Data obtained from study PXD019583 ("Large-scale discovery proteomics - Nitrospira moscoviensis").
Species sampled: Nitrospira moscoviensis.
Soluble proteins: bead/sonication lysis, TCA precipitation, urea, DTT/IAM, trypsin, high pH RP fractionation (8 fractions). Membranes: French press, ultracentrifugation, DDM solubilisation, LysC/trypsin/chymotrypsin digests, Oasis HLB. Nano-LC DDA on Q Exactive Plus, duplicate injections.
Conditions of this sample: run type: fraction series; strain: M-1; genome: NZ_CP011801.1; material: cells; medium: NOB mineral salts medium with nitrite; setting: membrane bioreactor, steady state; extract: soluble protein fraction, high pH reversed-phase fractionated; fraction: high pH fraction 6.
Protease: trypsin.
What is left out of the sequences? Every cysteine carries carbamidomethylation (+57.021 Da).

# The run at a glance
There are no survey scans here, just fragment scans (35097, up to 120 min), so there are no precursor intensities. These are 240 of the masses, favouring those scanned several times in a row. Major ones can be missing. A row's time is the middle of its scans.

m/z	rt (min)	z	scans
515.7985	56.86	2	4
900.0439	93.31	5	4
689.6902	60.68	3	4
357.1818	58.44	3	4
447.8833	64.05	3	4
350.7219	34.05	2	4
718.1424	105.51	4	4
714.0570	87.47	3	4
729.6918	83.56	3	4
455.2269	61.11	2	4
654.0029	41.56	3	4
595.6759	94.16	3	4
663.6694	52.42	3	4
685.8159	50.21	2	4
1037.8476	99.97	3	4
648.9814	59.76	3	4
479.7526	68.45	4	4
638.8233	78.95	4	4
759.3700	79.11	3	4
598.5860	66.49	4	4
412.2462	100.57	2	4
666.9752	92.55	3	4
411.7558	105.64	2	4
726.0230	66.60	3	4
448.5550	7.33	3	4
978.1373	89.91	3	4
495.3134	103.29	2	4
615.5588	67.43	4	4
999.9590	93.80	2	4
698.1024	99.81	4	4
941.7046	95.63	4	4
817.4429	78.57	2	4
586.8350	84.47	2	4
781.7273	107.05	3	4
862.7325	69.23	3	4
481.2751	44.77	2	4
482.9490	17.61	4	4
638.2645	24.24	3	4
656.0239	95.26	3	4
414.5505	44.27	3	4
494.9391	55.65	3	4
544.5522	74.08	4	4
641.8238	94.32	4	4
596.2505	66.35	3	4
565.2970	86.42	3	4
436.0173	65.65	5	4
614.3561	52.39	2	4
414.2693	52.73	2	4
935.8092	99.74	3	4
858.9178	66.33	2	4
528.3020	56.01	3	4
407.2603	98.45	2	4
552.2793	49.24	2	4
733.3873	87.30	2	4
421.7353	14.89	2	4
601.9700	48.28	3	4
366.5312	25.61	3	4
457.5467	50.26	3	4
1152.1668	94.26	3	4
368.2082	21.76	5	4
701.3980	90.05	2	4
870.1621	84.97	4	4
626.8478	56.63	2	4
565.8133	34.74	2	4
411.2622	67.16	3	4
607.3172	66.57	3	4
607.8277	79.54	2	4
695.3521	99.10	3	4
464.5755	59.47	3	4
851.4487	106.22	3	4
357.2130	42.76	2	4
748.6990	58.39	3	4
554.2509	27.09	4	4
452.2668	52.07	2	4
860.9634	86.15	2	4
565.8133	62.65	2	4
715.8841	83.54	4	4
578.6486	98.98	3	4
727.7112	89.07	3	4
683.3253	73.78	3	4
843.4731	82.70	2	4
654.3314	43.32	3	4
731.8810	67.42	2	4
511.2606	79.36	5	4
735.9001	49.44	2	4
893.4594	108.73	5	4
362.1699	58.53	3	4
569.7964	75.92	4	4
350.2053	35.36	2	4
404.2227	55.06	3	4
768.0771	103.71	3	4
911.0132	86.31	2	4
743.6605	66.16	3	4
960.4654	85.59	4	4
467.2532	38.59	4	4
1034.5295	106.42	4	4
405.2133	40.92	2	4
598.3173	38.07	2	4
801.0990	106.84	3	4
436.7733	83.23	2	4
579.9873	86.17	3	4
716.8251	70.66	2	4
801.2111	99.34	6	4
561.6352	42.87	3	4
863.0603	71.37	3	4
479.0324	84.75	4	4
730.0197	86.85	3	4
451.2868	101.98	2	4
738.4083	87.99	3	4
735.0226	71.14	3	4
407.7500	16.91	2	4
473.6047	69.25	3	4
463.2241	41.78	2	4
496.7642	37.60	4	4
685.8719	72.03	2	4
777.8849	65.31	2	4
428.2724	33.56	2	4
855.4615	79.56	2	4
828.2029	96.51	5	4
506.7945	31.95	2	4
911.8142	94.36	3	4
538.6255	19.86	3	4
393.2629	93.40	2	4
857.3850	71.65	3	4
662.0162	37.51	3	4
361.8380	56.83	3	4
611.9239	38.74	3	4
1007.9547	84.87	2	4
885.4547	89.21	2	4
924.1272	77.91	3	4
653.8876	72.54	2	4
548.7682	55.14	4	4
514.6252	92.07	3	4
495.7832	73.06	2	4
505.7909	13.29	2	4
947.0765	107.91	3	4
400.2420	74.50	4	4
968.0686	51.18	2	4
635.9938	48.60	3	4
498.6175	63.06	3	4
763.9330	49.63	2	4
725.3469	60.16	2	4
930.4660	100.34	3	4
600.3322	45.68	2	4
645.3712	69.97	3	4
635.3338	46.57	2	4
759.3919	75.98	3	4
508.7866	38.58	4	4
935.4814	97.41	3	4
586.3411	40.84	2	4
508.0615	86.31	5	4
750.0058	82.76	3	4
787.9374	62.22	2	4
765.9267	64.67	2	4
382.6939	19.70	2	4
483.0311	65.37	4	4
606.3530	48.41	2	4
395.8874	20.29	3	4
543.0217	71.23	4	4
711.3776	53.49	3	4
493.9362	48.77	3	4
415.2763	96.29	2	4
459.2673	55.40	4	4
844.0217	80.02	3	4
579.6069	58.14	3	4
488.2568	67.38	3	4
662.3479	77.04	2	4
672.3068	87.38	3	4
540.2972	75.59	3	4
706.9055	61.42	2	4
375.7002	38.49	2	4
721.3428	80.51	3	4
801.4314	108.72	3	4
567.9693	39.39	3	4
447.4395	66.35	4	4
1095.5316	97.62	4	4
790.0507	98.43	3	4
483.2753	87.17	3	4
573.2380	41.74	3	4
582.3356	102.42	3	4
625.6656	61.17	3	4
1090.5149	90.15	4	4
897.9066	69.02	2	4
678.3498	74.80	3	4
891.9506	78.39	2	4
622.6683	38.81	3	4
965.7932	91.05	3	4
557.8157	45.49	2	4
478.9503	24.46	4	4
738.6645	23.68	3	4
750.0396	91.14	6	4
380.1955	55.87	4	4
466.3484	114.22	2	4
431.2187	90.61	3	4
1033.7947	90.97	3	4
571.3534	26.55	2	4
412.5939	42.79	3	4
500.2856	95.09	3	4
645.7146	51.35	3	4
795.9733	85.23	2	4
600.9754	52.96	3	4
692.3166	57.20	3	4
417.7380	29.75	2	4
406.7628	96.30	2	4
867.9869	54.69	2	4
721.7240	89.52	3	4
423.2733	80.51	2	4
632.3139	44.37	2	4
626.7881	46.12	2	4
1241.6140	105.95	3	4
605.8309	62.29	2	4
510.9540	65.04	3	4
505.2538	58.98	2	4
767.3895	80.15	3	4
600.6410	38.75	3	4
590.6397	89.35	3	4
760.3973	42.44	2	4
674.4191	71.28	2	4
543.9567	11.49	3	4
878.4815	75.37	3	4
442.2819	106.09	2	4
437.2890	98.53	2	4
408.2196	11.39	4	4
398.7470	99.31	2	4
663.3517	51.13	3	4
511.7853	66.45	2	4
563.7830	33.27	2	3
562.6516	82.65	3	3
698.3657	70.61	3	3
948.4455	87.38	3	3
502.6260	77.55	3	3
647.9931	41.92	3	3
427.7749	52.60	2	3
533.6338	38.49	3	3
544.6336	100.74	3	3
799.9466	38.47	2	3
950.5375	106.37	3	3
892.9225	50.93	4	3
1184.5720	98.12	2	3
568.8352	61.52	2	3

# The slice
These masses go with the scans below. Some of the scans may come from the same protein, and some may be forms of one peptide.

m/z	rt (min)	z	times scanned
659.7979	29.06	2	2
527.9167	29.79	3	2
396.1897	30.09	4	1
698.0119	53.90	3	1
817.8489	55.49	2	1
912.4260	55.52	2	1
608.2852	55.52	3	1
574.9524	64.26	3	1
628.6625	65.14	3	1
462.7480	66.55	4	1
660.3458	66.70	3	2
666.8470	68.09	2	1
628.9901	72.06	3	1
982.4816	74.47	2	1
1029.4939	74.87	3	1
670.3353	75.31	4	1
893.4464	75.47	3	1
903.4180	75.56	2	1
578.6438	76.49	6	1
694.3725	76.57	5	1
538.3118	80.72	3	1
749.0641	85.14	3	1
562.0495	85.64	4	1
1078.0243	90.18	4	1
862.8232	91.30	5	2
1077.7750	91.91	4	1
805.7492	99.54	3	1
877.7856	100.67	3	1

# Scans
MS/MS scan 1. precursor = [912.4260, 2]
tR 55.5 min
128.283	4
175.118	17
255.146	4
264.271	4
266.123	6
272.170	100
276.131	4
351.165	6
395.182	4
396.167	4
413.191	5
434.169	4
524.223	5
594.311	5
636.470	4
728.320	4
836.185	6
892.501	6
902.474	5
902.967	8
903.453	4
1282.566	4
Best hit: QFHQFGVESFGTADPR isolated at M+1 (confidence 90%)
Fragment assignments: y1 +R 175.118, y2 +P 272.170, b2 +QF 276.131, b3 +H 413.191, y2-NH3 255.146, b3-H2O 395.182, b3-NH3 396.167, b4-NH3 524.223, b6-NH3 728.320, HQ internal 266.123

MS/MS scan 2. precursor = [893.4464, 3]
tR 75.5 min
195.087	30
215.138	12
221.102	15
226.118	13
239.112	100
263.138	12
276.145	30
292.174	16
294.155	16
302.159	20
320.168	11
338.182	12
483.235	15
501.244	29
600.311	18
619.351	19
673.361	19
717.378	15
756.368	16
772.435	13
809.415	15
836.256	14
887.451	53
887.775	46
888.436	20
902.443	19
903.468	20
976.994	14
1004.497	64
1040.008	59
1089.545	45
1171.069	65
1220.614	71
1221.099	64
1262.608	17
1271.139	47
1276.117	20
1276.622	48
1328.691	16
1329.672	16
Best hit: HTVYVAGFGEQGSPAGFSALEELRR (confidence 90%)
Fragment assignments: y12^2 673.361, y15^2 +QGS 809.415, y17^2 +GE 902.443, y19^2 +GF 1004.497, y20^2 +A 1040.008, y21^2 +V 1089.545, y22^2 +Y 1171.069, y23^2 +V 1220.614, y24^2 +T 1271.139, b2 +HT 239.112, b3 +V 338.182, b4 +Y 501.244, b5 +V 600.311, y12-NH3 1328.691, y24-NH3^2 1262.608, b2-H2O 221.102, b3-H2O 320.168, b4-H2O 483.235, precursor-H2O^3 887.451, precursor-NH3^3 887.775, PAG internal 226.118, VY internal 263.138

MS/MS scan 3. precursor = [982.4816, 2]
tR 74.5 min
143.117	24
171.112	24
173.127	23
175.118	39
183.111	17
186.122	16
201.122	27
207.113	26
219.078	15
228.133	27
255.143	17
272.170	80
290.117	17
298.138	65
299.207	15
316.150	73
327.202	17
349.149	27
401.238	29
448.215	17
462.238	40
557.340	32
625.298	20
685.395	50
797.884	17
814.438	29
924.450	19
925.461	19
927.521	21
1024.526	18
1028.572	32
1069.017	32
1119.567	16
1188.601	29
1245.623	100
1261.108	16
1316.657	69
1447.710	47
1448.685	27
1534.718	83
Best hit: VTDISMAGCTLEGATALPR isolated at M+1 (confidence 99%)
Fragment assignments: y1 +R 175.118, y2 +P 272.170, y5 +TAL 557.340, y7 +GA 685.395, y8 +E 814.438, y9 +L 927.521, y10 +T 1028.572, y11 +C 1188.601, y12 +G 1245.623, y13 +A 1316.657, y14 +M 1447.710, y15 +S 1534.718, b2 +VT 201.122, b3 +D 316.150, y2-NH3 255.143, b2-H2O 183.111, b3-H2O 298.138, a2 173.127, SM internal 219.078, SMA internal 290.117

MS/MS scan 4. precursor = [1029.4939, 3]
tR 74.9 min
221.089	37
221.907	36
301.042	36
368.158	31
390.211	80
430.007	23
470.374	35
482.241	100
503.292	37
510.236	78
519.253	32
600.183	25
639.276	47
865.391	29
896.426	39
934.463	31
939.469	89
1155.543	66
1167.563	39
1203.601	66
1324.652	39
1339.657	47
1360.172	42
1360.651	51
Best hit: YGFANQATSIHRDDGLALTDCYIGATVR isolated at M+1 (confidence 70%); else YGFAN[Deamidated]QATSIHRDDGLALTDCYIGATVR (confidence 15%)
Fragment assignments, assuming the first: y5 503.292, y8 +CYI 939.469, y10 +TD 1155.543, y12 +AL 1339.657, y21^2 1167.563, b2 +YG 221.089, b3 +F 368.158, b16-NH3^2 865.391

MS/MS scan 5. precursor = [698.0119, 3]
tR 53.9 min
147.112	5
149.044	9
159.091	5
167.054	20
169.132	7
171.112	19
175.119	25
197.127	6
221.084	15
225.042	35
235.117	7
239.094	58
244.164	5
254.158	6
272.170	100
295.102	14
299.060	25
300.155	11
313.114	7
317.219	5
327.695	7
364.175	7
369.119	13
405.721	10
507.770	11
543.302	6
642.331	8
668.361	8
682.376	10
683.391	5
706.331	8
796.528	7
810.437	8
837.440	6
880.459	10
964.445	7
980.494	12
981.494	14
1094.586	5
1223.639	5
Best hit: LRQFHQFGVESFGTADPR (confidence 90%)
Fragment assignments: y1 +R 175.119, y2 +P 272.170, b5 682.376, b6 +Q 810.437, b6^2 405.721, b8^2 +FG 507.770

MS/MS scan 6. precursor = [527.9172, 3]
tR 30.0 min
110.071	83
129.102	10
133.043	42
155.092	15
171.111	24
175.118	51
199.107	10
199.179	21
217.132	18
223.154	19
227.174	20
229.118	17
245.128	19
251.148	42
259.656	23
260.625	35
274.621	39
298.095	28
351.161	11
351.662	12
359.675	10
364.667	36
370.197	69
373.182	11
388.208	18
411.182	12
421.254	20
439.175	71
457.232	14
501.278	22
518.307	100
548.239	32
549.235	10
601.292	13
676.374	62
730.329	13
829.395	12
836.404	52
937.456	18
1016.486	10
Best hit: HLHCPTCGTPFVR (confidence 99%)
Fragment assignments: y1 +R 175.118, y3 +FV 421.254, y4 +P 518.307, y4^2 259.656, y6 +GT 676.374, y7 +C 836.404, y8 +T 937.456, b2 +HL 251.148, b3 +H 388.208, b4 +C 548.239, b4^2 274.621, y4-NH3 501.278, y9-H2O 1016.486, b3-H2O 370.197, b6-H2O^2 364.667, a2 223.154, PT-CO internal 171.111, PT internal 199.107, PF-CO internal 217.132, PF internal 245.128, HC internal 298.095, LHC internal 411.182, immonium H 110.071, immonium C(cam) 133.043

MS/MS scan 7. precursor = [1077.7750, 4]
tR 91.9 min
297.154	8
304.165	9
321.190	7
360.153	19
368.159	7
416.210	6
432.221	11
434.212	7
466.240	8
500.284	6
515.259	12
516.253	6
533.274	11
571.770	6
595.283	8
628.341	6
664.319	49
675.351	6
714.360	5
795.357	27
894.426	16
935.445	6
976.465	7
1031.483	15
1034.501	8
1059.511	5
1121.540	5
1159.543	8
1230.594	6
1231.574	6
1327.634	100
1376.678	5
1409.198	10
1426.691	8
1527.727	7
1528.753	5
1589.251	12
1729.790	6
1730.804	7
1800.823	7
Best hit: FGVQTIDSVGQPFDPAAHQAVTQIASDTVPAQHVAEEYQR (confidence 90%)
Fragment assignments: y3 +YQR 466.240, y4 +E 595.283, y6 +AE 795.357, y7 +V 894.426, y8 +H 1031.483, y8^2 516.253, y9 +Q 1159.543, y10 +A 1230.594, y11 +P 1327.634, y11^2 664.319, y12 +V 1426.691, y13 +T 1527.727, y15 +SD 1729.790, y16 +A 1800.823, y20^2 1121.540, y26^2 1409.198, y29^3 +PFD 1059.511, b3 +FGV 304.165, b4 +Q 432.221, b5 +T 533.274, b13 1376.678, b17 1730.804, y9-NH3^2 571.770, b5-H2O 515.259, b6-H2O 628.341, PAQ internal 297.154, PFD internal 360.153, PAQH internal 434.212

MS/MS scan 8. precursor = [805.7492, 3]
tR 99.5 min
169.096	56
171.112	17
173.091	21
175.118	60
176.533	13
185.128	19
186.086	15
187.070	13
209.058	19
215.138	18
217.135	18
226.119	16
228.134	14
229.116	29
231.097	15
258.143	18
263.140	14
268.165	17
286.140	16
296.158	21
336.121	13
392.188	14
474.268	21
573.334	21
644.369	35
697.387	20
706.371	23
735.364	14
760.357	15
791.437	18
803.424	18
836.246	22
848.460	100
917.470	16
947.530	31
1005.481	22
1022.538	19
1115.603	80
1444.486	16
Best hit: YDGLVETLGGPPTPAVGFAVGLER (confidence 90%)
Fragment assignments: y1 +R 175.118, y4 +GLE 474.268, y5 +V 573.334, y6 +A 644.369, y7 +F 791.437, y8 +G 848.460, y9 +V 947.530, y11 +PA 1115.603, b3 +YDG 336.121, b10 1005.481, y14-NH3^2 697.387, b7-H2O 760.357, PA internal 169.096, GL internal 171.112, TL internal 215.138, LGG internal 228.134, VE internal 229.116, ET internal 231.097, PAV internal 268.165, DGL internal 286.140, PPT internal 296.158

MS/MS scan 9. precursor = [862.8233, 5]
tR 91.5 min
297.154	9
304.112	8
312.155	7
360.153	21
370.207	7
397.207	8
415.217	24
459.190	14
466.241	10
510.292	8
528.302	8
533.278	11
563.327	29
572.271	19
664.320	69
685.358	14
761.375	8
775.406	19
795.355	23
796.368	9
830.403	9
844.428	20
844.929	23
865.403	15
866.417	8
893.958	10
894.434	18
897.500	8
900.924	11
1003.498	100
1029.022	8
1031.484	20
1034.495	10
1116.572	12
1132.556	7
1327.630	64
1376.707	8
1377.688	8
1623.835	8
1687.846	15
Best hit: FGVQTIDSVGQPFDPAAHQAVTQIASDTVPAQHVAEEYQR isolated at M+2 (confidence 85%)
Fragment assignments: y3 +YQR 466.241, y6 +AEE 795.355, y7 +V 894.434, y8 +H 1031.484, y11 +PAQ 1327.630, y11^2 664.320, y15^2 865.403, y16^2 +A 900.924, b5 533.278, b7 +ID 761.375, b11 1132.556, b8-H2O 830.403, PAQ internal 297.154, SDT internal 304.112, PFD internal 360.153, IDSV internal 415.217

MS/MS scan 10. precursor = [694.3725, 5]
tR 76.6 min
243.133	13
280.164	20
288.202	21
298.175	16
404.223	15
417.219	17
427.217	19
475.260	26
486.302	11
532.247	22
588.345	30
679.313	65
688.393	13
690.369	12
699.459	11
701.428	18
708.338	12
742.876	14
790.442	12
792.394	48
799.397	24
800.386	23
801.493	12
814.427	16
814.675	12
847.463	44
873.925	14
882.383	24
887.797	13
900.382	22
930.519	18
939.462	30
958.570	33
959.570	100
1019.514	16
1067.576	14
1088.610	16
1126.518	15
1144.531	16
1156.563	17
Best hit: VLAVANTHTVQDLHEAHAIAHGLHEISLAELR isolated at M+2 (confidence 60%)
Fragment assignments: y2 +LR 288.202, y6 688.393, y8 +EI 930.519, y9 +H 1067.576, precursor-H2O^5 690.369

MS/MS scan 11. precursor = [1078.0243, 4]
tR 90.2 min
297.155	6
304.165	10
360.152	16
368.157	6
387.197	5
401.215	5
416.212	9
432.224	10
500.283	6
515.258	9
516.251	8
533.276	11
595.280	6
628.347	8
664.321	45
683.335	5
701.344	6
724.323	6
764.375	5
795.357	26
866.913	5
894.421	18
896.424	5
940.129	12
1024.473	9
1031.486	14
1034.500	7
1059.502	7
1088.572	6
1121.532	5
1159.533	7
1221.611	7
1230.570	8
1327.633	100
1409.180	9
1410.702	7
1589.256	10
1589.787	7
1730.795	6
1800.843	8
Best hit: FGVQTIDSVGQPFDPAAHQAVTQIASDTVPAQHVAEEYQR isolated at M+1 (confidence 70%); else FGVQTIDSVGQPFDPAAHQ[Deamidated]AVTQIASDTVPAQHVAEEYQR (confidence 10%); else FGVQTIDSVGQPFDPAAHQAVTQ[Deamidated]IASDTVPAQHVAEEYQR (confidence 5%)
Fragment assignments, assuming the first: y4 595.280, y5 +E 724.323, y6 +A 795.357, y7 +V 894.421, y8 +H 1031.486, y8^2 516.251, y9 +Q 1159.533, y10 +A 1230.570, y11 +P 1327.633, y11^2 664.321, y13^2 +TV 764.375, y16 +ASD 1800.843, y26^2 1409.180, y29^3 +PFD 1059.502, y34^3 1221.611, b3 +FGV 304.165, b4 +Q 432.224, b5 +T 533.276, b5-H2O 515.258, b6-H2O 628.347, PAQ internal 297.155, PFD internal 360.152

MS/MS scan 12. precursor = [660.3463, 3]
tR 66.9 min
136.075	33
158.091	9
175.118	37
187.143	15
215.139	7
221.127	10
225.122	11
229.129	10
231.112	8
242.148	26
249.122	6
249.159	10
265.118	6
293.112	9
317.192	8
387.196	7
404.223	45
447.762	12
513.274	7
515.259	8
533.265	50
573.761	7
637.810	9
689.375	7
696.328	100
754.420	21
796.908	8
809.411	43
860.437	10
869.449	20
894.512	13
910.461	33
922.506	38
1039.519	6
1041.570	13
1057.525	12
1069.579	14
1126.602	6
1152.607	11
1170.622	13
Best hit: IQQLRDPAFTLYESAAR (confidence 99%)
Fragment assignments: y1 +R 175.118, y3 +AA 317.192, y4 +S 404.223, y5 +E 533.265, y6 +Y 696.328, y7 +L 809.411, y8 +T 910.461, y9 +F 1057.525, y15^2 869.449, b2 +IQ 242.148, b6 754.420, b8 +PA 922.506, b9 +F 1069.579, b10 +T 1170.622, y1-NH3 158.091, y2-NH3 229.129, y4-NH3 387.196, y5-H2O 515.259, y9-H2O 1039.519, y14-NH3^2 796.908, y15-H2O^2 860.437, b2-NH3 225.122, b10-H2O 1152.607, a8 894.512, TL-CO internal 187.143, TL internal 215.139, FT-CO internal 221.127, FT-H2O internal 231.112, FT internal 249.122, YE-CO internal 265.118, YE internal 293.112, QLRD internal 513.274, immonium Y 136.075

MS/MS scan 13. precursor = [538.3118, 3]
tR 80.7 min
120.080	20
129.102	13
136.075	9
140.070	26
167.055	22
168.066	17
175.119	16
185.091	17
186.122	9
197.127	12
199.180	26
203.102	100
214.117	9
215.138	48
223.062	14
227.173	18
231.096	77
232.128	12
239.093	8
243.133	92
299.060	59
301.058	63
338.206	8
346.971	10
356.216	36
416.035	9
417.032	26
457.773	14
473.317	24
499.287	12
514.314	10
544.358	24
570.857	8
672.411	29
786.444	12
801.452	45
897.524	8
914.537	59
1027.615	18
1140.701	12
Best hit: TEIELILEQAGIRK (confidence 99%)
Fragment assignments: y4 473.317, y5 +A 544.358, y6 +Q 672.411, y7 +E 801.452, y8 +L 914.537, y8^2 457.773, y9 +I 1027.615, y9^2 514.314, y10 +L 1140.701, y10^2 570.857, b2 +TE 231.096, y1-H2O 129.102, a2 203.102, LI-CO internal 199.180, EI-CO internal 215.138, LI internal 227.173, EI internal 243.133, IEL-H2O internal 338.206, IEL internal 356.216

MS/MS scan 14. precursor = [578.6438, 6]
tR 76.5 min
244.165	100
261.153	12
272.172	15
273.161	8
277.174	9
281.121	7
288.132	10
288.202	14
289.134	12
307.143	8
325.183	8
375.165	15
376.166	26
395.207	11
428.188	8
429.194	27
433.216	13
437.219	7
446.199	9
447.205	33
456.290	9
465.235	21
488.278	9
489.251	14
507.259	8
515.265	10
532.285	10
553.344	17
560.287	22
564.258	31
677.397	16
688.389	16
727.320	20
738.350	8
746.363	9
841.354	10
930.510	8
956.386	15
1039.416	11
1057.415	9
Best hit: VLAVANTHTVQDLHEAHAIAHGLHEISLAELR isolated at M+1 (confidence 45%)
Fragment assignments: y2 +LR 288.202, y4 +AE 488.278, y6 +SL 688.389, y8 +EI 930.510

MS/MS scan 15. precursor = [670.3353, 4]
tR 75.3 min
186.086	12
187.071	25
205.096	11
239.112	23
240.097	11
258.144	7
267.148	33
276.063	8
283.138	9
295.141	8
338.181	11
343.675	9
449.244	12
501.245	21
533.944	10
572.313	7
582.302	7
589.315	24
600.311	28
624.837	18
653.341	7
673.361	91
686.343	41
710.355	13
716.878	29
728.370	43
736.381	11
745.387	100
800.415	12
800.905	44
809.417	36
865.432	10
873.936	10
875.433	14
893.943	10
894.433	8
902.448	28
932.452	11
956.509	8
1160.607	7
The same neutral mass as scan 2, in a different charge state and at about the same time. Shared peaks include scan 2's b2, b3, b4, b5, y12^2, y15^2 and y17^2.
Best hit: HTVYVAGFGEQGSPAGFSALEELRR (confidence 99%)
Fragment assignments: y10^2 589.315, y11^2 +A 624.837, y12^2 +P 673.361, y12^3 449.244, y13^2 +S 716.878, y14^2 +G 745.387, y15^2 +Q 809.417, y16^2 +E 873.936, y17^2 +G 902.448, b2 +HT 239.112, b3 +V 338.181, b4 +Y 501.245, b5 +V 600.311, b7 +AG 728.370, b8 +F 875.433, b9 +G 932.452, y8-NH3 956.509, y10-NH3 1160.607, y14-H2O^2 736.381, y15-H2O^2 800.415, y15-NH3^2 800.905, y16-NH3^2 865.432, y17-NH3^2 893.943, b5-H2O 582.302, b6-H2O 653.341, b7-H2O 710.355, a5 572.313, QG internal 186.086, GE internal 187.071, GF internal 205.096

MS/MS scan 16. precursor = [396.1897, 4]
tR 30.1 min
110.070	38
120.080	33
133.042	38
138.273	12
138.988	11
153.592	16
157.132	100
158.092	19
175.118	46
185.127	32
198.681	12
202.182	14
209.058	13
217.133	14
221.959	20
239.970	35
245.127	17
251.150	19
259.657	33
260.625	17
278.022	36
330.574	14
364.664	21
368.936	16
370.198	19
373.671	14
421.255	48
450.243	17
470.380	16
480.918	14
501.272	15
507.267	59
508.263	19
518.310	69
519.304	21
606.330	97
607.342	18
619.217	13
Same neutral mass as scan 6, at another charge and at about the same time. Recurring here: scan 6's b2, y1, y3, y4 and y4^2.
Best hit: HLHCPTCGTPFVR (confidence 90%)
Fragment assignments: y1 +R 175.118, y3 +FV 421.255, y4 +P 518.310, y4^2 259.657, b2 +HL 251.150, b6^2 373.671, y1-NH3 158.092, b3-H2O 370.198, b6-H2O^2 364.664, immonium H 110.070, immonium F 120.080, immonium C(cam) 133.042

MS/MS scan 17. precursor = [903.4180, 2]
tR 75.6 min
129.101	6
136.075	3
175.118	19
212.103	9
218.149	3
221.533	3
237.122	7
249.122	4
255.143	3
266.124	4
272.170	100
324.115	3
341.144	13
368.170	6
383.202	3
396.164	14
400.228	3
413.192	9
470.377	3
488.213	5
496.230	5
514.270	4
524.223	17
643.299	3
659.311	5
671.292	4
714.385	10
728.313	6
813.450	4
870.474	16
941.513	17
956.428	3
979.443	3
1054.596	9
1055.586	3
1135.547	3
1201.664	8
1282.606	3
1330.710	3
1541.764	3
Best hit: [Gln->pyro-Glu]-QFHQFGVESFGTADPR (confidence 90%)
Fragment assignments: y1 +R 175.118, y2 +P 272.170, y9 979.443, y11 +GV 1135.547, y12 +F 1282.606, b3 +[Gln->pyro-Glu]-QFH 396.164, b4 +Q 524.223, b5 +F 671.292, b6 +G 728.313, b8 +VE 956.428, y2-NH3 255.143, a3 368.170, a4 496.230, a5 643.299, HQ internal 266.124, FHQ internal 413.192

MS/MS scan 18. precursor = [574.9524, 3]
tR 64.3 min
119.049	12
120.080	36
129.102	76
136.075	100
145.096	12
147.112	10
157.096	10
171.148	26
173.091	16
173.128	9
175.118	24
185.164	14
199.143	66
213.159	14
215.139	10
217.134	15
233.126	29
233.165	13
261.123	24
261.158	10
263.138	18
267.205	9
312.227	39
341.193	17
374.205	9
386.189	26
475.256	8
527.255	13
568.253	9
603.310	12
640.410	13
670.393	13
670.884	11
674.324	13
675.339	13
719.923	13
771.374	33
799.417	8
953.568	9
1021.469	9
Best hit: GVPYLTASYPFADHGK (confidence 90%)
Fragment assignments: y1 +K 147.112, y3 +HG 341.193, y5 +AD 527.255, y6 +F 674.324, y7 +P 771.374, y7^2 386.189, y9 +SY 1021.469, b2 +GV 157.096, a2 129.102, TA-CO internal 145.096, TA internal 173.091, LT internal 215.139, PY-CO internal 233.126, PY internal 261.123, PYL internal 374.205, PYLT internal 475.256, immonium F 120.080, immonium Y 136.075

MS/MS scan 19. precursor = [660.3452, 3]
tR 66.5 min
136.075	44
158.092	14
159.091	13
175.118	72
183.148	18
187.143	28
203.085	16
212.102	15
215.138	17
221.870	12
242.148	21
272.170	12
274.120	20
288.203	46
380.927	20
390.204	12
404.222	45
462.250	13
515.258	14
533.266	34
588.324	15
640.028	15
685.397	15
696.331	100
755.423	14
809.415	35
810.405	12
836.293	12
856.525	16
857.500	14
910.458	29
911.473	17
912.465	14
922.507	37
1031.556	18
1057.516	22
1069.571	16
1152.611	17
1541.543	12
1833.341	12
The same precursor as scan 12 and at about the same time. Recurring here: that scan's b9, y1, y4, y5, y6, y7, y8 and y9.
Best hit: IQQLRDPAFTLYESAAR (confidence 99%)
Fragment assignments: y1 +R 175.118, y4 +SAA 404.222, y5 +E 533.266, y6 +Y 696.331, y7 +L 809.415, y8 +T 910.458, y9 +F 1057.516, b2 +IQ 242.148, b8 922.507, b9 +F 1069.571, y1-NH3 158.092, y5-H2O 515.258, b10-H2O 1152.611, TL-CO internal 187.143, TL internal 215.138, immonium Y 136.075

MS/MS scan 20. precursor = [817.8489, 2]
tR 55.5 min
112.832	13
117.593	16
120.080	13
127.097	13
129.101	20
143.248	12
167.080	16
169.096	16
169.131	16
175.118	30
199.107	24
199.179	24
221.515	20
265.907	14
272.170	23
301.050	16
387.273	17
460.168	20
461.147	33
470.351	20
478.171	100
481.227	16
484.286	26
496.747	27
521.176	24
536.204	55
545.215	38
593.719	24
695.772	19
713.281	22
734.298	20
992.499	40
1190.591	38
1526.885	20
Best hit: unidentified

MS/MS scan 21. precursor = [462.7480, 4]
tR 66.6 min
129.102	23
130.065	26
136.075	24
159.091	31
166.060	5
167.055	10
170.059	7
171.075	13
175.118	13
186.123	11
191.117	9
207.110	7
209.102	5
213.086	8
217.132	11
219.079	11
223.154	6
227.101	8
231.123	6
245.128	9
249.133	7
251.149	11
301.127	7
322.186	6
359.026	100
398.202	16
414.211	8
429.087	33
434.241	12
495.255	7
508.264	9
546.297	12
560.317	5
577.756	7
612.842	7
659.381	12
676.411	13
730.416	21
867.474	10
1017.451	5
Best hit: GKPDPEPFLHALSGLNR (confidence 99%)
Fragment assignments: y1 +R 175.118, y5 546.297, y6 +L 659.381, y7 +A 730.416, y8 +H 867.474, y8^2 434.241, y11^2 +PFL 612.842, b2 +GK 186.123, b4 +PD 398.202, b5 +P 495.255, LHA internal 322.186

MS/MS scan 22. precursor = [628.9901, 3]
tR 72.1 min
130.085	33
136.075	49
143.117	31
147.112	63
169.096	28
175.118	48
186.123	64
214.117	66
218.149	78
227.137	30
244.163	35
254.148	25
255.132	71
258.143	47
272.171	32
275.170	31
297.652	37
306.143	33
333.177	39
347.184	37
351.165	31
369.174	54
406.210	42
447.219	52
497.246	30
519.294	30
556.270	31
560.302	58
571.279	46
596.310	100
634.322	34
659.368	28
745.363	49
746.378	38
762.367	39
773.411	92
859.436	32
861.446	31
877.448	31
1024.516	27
Best hit: VN[Deamidated]GRPAPPSFVQDLMQK (confidence 90%)
Fragment assignments: y1 +K 147.112, y2 +Q 275.170, y3 +M 406.210, y4 +L 519.294, y5 +D 634.322, y7 +VQ 861.446, b6 596.310, b7^2 +P 347.184, b9 +PS 877.448, b10 +F 1024.516, y1-NH3 130.085, y2-NH3 258.143, b9-H2O 859.436

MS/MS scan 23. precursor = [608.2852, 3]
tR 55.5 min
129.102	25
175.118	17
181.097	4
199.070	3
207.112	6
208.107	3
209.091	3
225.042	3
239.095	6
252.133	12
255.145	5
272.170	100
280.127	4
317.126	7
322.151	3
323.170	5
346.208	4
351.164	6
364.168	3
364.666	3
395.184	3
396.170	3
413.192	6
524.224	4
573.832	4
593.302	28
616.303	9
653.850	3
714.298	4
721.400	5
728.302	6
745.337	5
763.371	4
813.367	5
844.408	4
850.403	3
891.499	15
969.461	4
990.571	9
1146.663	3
Against scan 17, this peptide measures about 17.01 Da heavier. Recurring here: that scan's y1 and y2. Moved by the same mass: that scan's b6 to 745.337.
Best hit: QFHQFGVESFGTADPR (confidence 99%)
Fragment assignments: y1 +R 175.118, y2 +P 272.170, y6 616.303, y7 +F 763.371, y8 +S 850.403, b3 +QFH 413.192, b6 +QFG 745.337, b7 +V 844.408, y2-NH3 255.145, b3-H2O 395.184, b4-NH3 524.224, b6-H2O^2 364.168
Another precursor seems to contribute: QPAAFCGVVGLKPTYGR, charge 3, m/z 607.65; its peaks: y5 593.302, y6 721.400, y8 891.499, y9 990.571, y11 1146.663

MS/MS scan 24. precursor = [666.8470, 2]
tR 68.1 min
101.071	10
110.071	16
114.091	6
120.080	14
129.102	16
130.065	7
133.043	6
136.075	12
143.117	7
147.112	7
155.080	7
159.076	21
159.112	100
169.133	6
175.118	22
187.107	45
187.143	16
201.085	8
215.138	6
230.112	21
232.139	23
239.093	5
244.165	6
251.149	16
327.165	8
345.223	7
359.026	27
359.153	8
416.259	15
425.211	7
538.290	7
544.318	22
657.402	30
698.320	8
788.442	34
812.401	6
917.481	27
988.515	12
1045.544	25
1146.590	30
Best hit: SVTGAEMLQALGR (confidence 99%)
Fragment assignments: y1 +R 175.118, y2 +G 232.139, y3 +L 345.223, y4 +A 416.259, y5 +Q 544.318, y6 +L 657.402, y7 +M 788.442, y8 +E 917.481, y9 +A 988.515, y10 +G 1045.544, y11 +T 1146.590, b2 +SV 187.107, b4-H2O 327.165, a2 159.112, TG internal 159.076, AE internal 201.085, TGA internal 230.112, TGAE internal 359.153, immonium Q 101.071

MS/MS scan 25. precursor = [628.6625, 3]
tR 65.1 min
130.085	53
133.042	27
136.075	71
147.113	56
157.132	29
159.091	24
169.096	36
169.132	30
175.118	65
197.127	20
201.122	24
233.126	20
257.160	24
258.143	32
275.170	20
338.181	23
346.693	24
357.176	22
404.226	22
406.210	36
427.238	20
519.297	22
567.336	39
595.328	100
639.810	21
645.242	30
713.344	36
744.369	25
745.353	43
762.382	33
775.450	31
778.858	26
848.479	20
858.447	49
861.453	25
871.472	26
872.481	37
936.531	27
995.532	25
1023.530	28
Relative to scan 22, the neutral mass is about 0.98 Da lighter. The peaks in common include that scan's y1, y2, y3, y4 and y7. Shifted by that mass, divided by the ion's charge: scan 22's b6 to 595.328, b7^2 to 346.693, b10 to 1023.530.
Best hit: VNGRPAPPSFVQDLMQK (confidence 99%)
Fragment assignments: y1 +K 147.113, y2 +Q 275.170, y3 +M 406.210, y4 +L 519.297, y6 +QD 762.382, y7 +V 861.453, b4 427.238, b6 +PA 595.328, b7^2 +P 346.693, b10 +PSF 1023.530, y1-NH3 130.085, y2-H2O 257.160, y2-NH3 258.143, y6-H2O 744.369, y6-NH3 745.353, b7-NH3^2 338.181, b9-H2O 858.447, a6 567.336, a10 995.532, PA internal 169.096, QDL internal 357.176

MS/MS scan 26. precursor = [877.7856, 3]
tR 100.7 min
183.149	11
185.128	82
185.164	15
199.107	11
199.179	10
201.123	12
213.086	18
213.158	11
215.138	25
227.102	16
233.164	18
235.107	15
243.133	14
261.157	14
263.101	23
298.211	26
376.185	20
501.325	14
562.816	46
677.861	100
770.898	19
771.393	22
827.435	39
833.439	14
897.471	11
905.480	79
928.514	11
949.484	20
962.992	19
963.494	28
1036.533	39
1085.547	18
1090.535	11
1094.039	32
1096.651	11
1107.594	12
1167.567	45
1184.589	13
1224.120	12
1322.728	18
Best hit: ALIFDFDGVIADTEPLHFEGLRR (confidence 99%)
Fragment assignments: y4 501.325, y9^2 562.816, y11^2 +TE 677.861, y13^2 +AD 770.898, y14^2 +I 827.435, y16^2 +GV 905.480, y17^2 +D 962.992, y18^2 +F 1036.533, y19^2 +D 1094.039, y20^2 +F 1167.567, y21^2 +I 1224.120, b2 +AL 185.128, b3 +I 298.211, y7-NH3 897.471, y9-NH3 1107.594, VI-CO internal 185.164, EP-CO internal 199.107, VI internal 213.158, EP internal 227.102, IF-CO internal 233.164, FD-CO internal 235.107, IF internal 261.157, FD internal 263.101, IFD internal 376.185, y13^2+i 771.393, y17^2+i 963.494

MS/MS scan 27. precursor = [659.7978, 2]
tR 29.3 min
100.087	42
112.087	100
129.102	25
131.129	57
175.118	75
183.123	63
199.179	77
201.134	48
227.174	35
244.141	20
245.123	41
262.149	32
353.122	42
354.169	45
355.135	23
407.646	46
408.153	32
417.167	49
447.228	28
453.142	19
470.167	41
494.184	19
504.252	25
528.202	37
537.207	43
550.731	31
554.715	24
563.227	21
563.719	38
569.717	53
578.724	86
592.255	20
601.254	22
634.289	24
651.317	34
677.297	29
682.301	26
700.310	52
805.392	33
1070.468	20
Best hit: no reliable match

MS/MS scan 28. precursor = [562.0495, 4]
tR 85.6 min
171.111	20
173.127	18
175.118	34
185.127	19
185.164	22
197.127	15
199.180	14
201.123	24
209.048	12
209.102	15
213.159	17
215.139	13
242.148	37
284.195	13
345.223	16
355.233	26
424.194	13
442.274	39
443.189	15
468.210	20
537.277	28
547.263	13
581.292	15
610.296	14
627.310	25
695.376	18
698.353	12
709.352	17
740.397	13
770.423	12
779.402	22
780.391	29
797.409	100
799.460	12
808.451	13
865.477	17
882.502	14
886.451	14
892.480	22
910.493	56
Best hit: AHGSAIPPAACLVIEDSLPGIR isolated at M+1 (confidence 90%)
Fragment assignments: y1 +R 175.118, y3 +GI 345.223, y4 +P 442.274, y8 886.451, b2 +AH 209.102, b5 +GSA 424.194, b6 +I 537.277, y7-NH3 740.397, y15-NH3^2 797.409, PPAACL internal 610.296

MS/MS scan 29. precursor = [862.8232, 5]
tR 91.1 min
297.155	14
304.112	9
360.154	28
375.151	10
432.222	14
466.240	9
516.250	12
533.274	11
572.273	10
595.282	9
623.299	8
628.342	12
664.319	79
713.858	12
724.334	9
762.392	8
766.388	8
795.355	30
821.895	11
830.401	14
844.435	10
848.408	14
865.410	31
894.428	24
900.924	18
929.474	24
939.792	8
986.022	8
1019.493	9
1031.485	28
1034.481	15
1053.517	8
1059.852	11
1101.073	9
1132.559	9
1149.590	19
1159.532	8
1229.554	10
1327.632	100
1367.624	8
Best hit: FGVQTIDSVGQPFDPAAHQAVTQIASDTVPAQHVAEEYQR isolated at M+2 (confidence 85%)
Fragment assignments: y3 +YQR 466.240, y4 +E 595.282, y5 +E 724.334, y6 +A 795.355, y7 +V 894.428, y8 +H 1031.485, y8^2 516.250, y9 +Q 1159.532, y11 +PA 1327.632, y11^2 664.319, y12^2 +V 713.858, y14^2 +DT 821.895, y15^2 +S 865.410, y16^2 +A 900.924, y26^3 939.792, b4 432.222, b5 +T 533.274, b8 +IDS 848.408, b11 +VGQ 1132.559, b6-H2O 628.342, b8-H2O 830.401, b9-H2O 929.474, PAQ internal 297.155, SDT internal 304.112, PFD internal 360.154, ASDT internal 375.151

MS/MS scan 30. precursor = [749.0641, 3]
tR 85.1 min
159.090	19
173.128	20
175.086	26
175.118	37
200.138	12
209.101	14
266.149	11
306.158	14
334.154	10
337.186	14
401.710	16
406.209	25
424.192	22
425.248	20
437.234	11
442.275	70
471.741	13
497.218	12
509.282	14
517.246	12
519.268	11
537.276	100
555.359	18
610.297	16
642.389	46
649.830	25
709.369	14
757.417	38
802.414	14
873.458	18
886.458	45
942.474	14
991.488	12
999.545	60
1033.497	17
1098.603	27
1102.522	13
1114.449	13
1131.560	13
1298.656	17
Best hit: AHGSAIPPAACLVIEDSLPGIR isolated at M+1 (confidence 99%)
Fragment assignments: y1 +R 175.118, y4 +PGI 442.275, y5 +L 555.359, y6 +S 642.389, y7 +D 757.417, y8 +E 886.458, y9 +I 999.545, y10 +V 1098.603, b2 +AH 209.101, b5 +GSA 424.192, b6 +I 537.276, b9 +PPA 802.414, b9^2 401.710, b10 +A 873.458, b10^2 437.234, b11^2 +C 517.246, y4-NH3 425.248, b6-H2O 519.268, a6 509.282, PPA internal 266.149, PPAA internal 337.186, PPAAC internal 497.218, PPAACL internal 610.297

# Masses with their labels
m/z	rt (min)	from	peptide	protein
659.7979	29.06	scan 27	not assigned	-
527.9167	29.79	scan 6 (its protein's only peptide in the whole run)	HLHCPTCGTPFVR	PilZ domain-containing protein (A0A0K2G7C0) (rests on one peptide)
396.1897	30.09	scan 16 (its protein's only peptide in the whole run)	HLHCPTCGTPFVR	PilZ domain-containing protein (A0A0K2G7C0) (rests on one peptide)
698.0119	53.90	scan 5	LRQFHQFGVESFGTADPR	hisS
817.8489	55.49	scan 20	not assigned	-
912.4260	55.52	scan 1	QFHQFGVESFGTADPR isolated at M+1	hisS
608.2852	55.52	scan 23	QFHQFGVESFGTADPR	hisS
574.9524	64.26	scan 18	GVPYLTASYPFADHGK	lpd
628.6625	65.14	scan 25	VNGRPAPPSFVQDLMQK	Putative beta-phosphoglucomutase (A0A0K2GA83)
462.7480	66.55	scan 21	GKPDPEPFLHALSGLNR	Putative beta-phosphoglucomutase (A0A0K2GA83)
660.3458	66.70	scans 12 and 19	IQQLRDPAFTLYESAAR	lpd
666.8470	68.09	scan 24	SVTGAEMLQALGR	lpd
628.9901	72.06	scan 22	VN[Deamidated]GRPAPPSFVQDLMQK	Putative beta-phosphoglucomutase (A0A0K2GA83)
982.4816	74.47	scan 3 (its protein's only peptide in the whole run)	VTDISMAGCTLEGATALPR isolated at M+1	PilZ domain-containing protein (A0A0K2G7C0) (rests on one peptide)
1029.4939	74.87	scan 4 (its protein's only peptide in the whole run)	YGFANQATSIHRDDGLALTDCYIGATVR isolated at M+1 (uncertain)	Type-5 uracil-DNA glycosylase (A0A0K2G8C0) (rests on one peptide)
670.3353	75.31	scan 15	HTVYVAGFGEQGSPAGFSALEELRR	hisS
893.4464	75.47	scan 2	HTVYVAGFGEQGSPAGFSALEELRR	hisS
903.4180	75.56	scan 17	[Gln->pyro-Glu]-QFHQFGVESFGTADPR	hisS
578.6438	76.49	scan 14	VLAVANTHTVQDLHEAHAIAHGLHEISLAELR isolated at M+1 (only a guess)	Putative beta-phosphoglucomutase (A0A0K2GA83), if the peptide is right
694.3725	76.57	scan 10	VLAVANTHTVQDLHEAHAIAHGLHEISLAELR isolated at M+2 (uncertain)	Putative beta-phosphoglucomutase (A0A0K2GA83), if the peptide is right
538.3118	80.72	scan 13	TEIELILEQAGIRK	Putative beta-phosphoglucomutase (A0A0K2GA83)
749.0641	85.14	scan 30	AHGSAIPPAACLVIEDSLPGIR isolated at M+1	Putative beta-phosphoglucomutase (A0A0K2GA83)
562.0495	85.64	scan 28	AHGSAIPPAACLVIEDSLPGIR isolated at M+1	Putative beta-phosphoglucomutase (A0A0K2GA83)
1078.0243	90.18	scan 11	FGVQTIDSVGQPFDPAAHQAVTQIASDTVPAQHVAEEYQR isolated at M+1 (modification uncertain)	grpE
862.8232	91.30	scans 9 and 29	FGVQTIDSVGQPFDPAAHQAVTQIASDTVPAQHVAEEYQR isolated at M+2	grpE
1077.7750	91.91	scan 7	FGVQTIDSVGQPFDPAAHQAVTQIASDTVPAQHVAEEYQR	grpE
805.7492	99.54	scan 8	YDGLVETLGGPPTPAVGFAVGLER	hisS
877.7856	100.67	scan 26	ALIFDFDGVIADTEPLHFEGLRR	Putative beta-phosphoglucomutase (A0A0K2GA83)

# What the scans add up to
- Scans 1, 2, 5, 8, 15, 17 and 23: 4 peptides of Histidine--tRNA ligase (hisS, A0A0K2GJW2). These scans cover residues 120-137, 285-308 and 325-349 of its 427 residues.
- Scans 3, 6 and 16: 2 peptides of PilZ domain-containing protein (NITMOv2_0417, A0A0K2G7C0). These scans cover residues 3-15 and 86-104 of its 170 residues.
- Scans 12, 18, 19 and 24: 3 peptides of Dihydrolipoyl dehydrogenase (lpd, A0A0K2GJQ9). These scans cover residues 93-109, 248-260 and 360-375 of its 455 residues.
- Scans 13, 21, 22, 25, 26, 28 and 30: 5 peptides of Putative beta-phosphoglucomutase (NITMOv2_1428, A0A0K2GA83). These scans cover residues 3-25, 58-74, 115-128 and 142-180 of its 228 residues. Scans 10 and 14 may belong here too.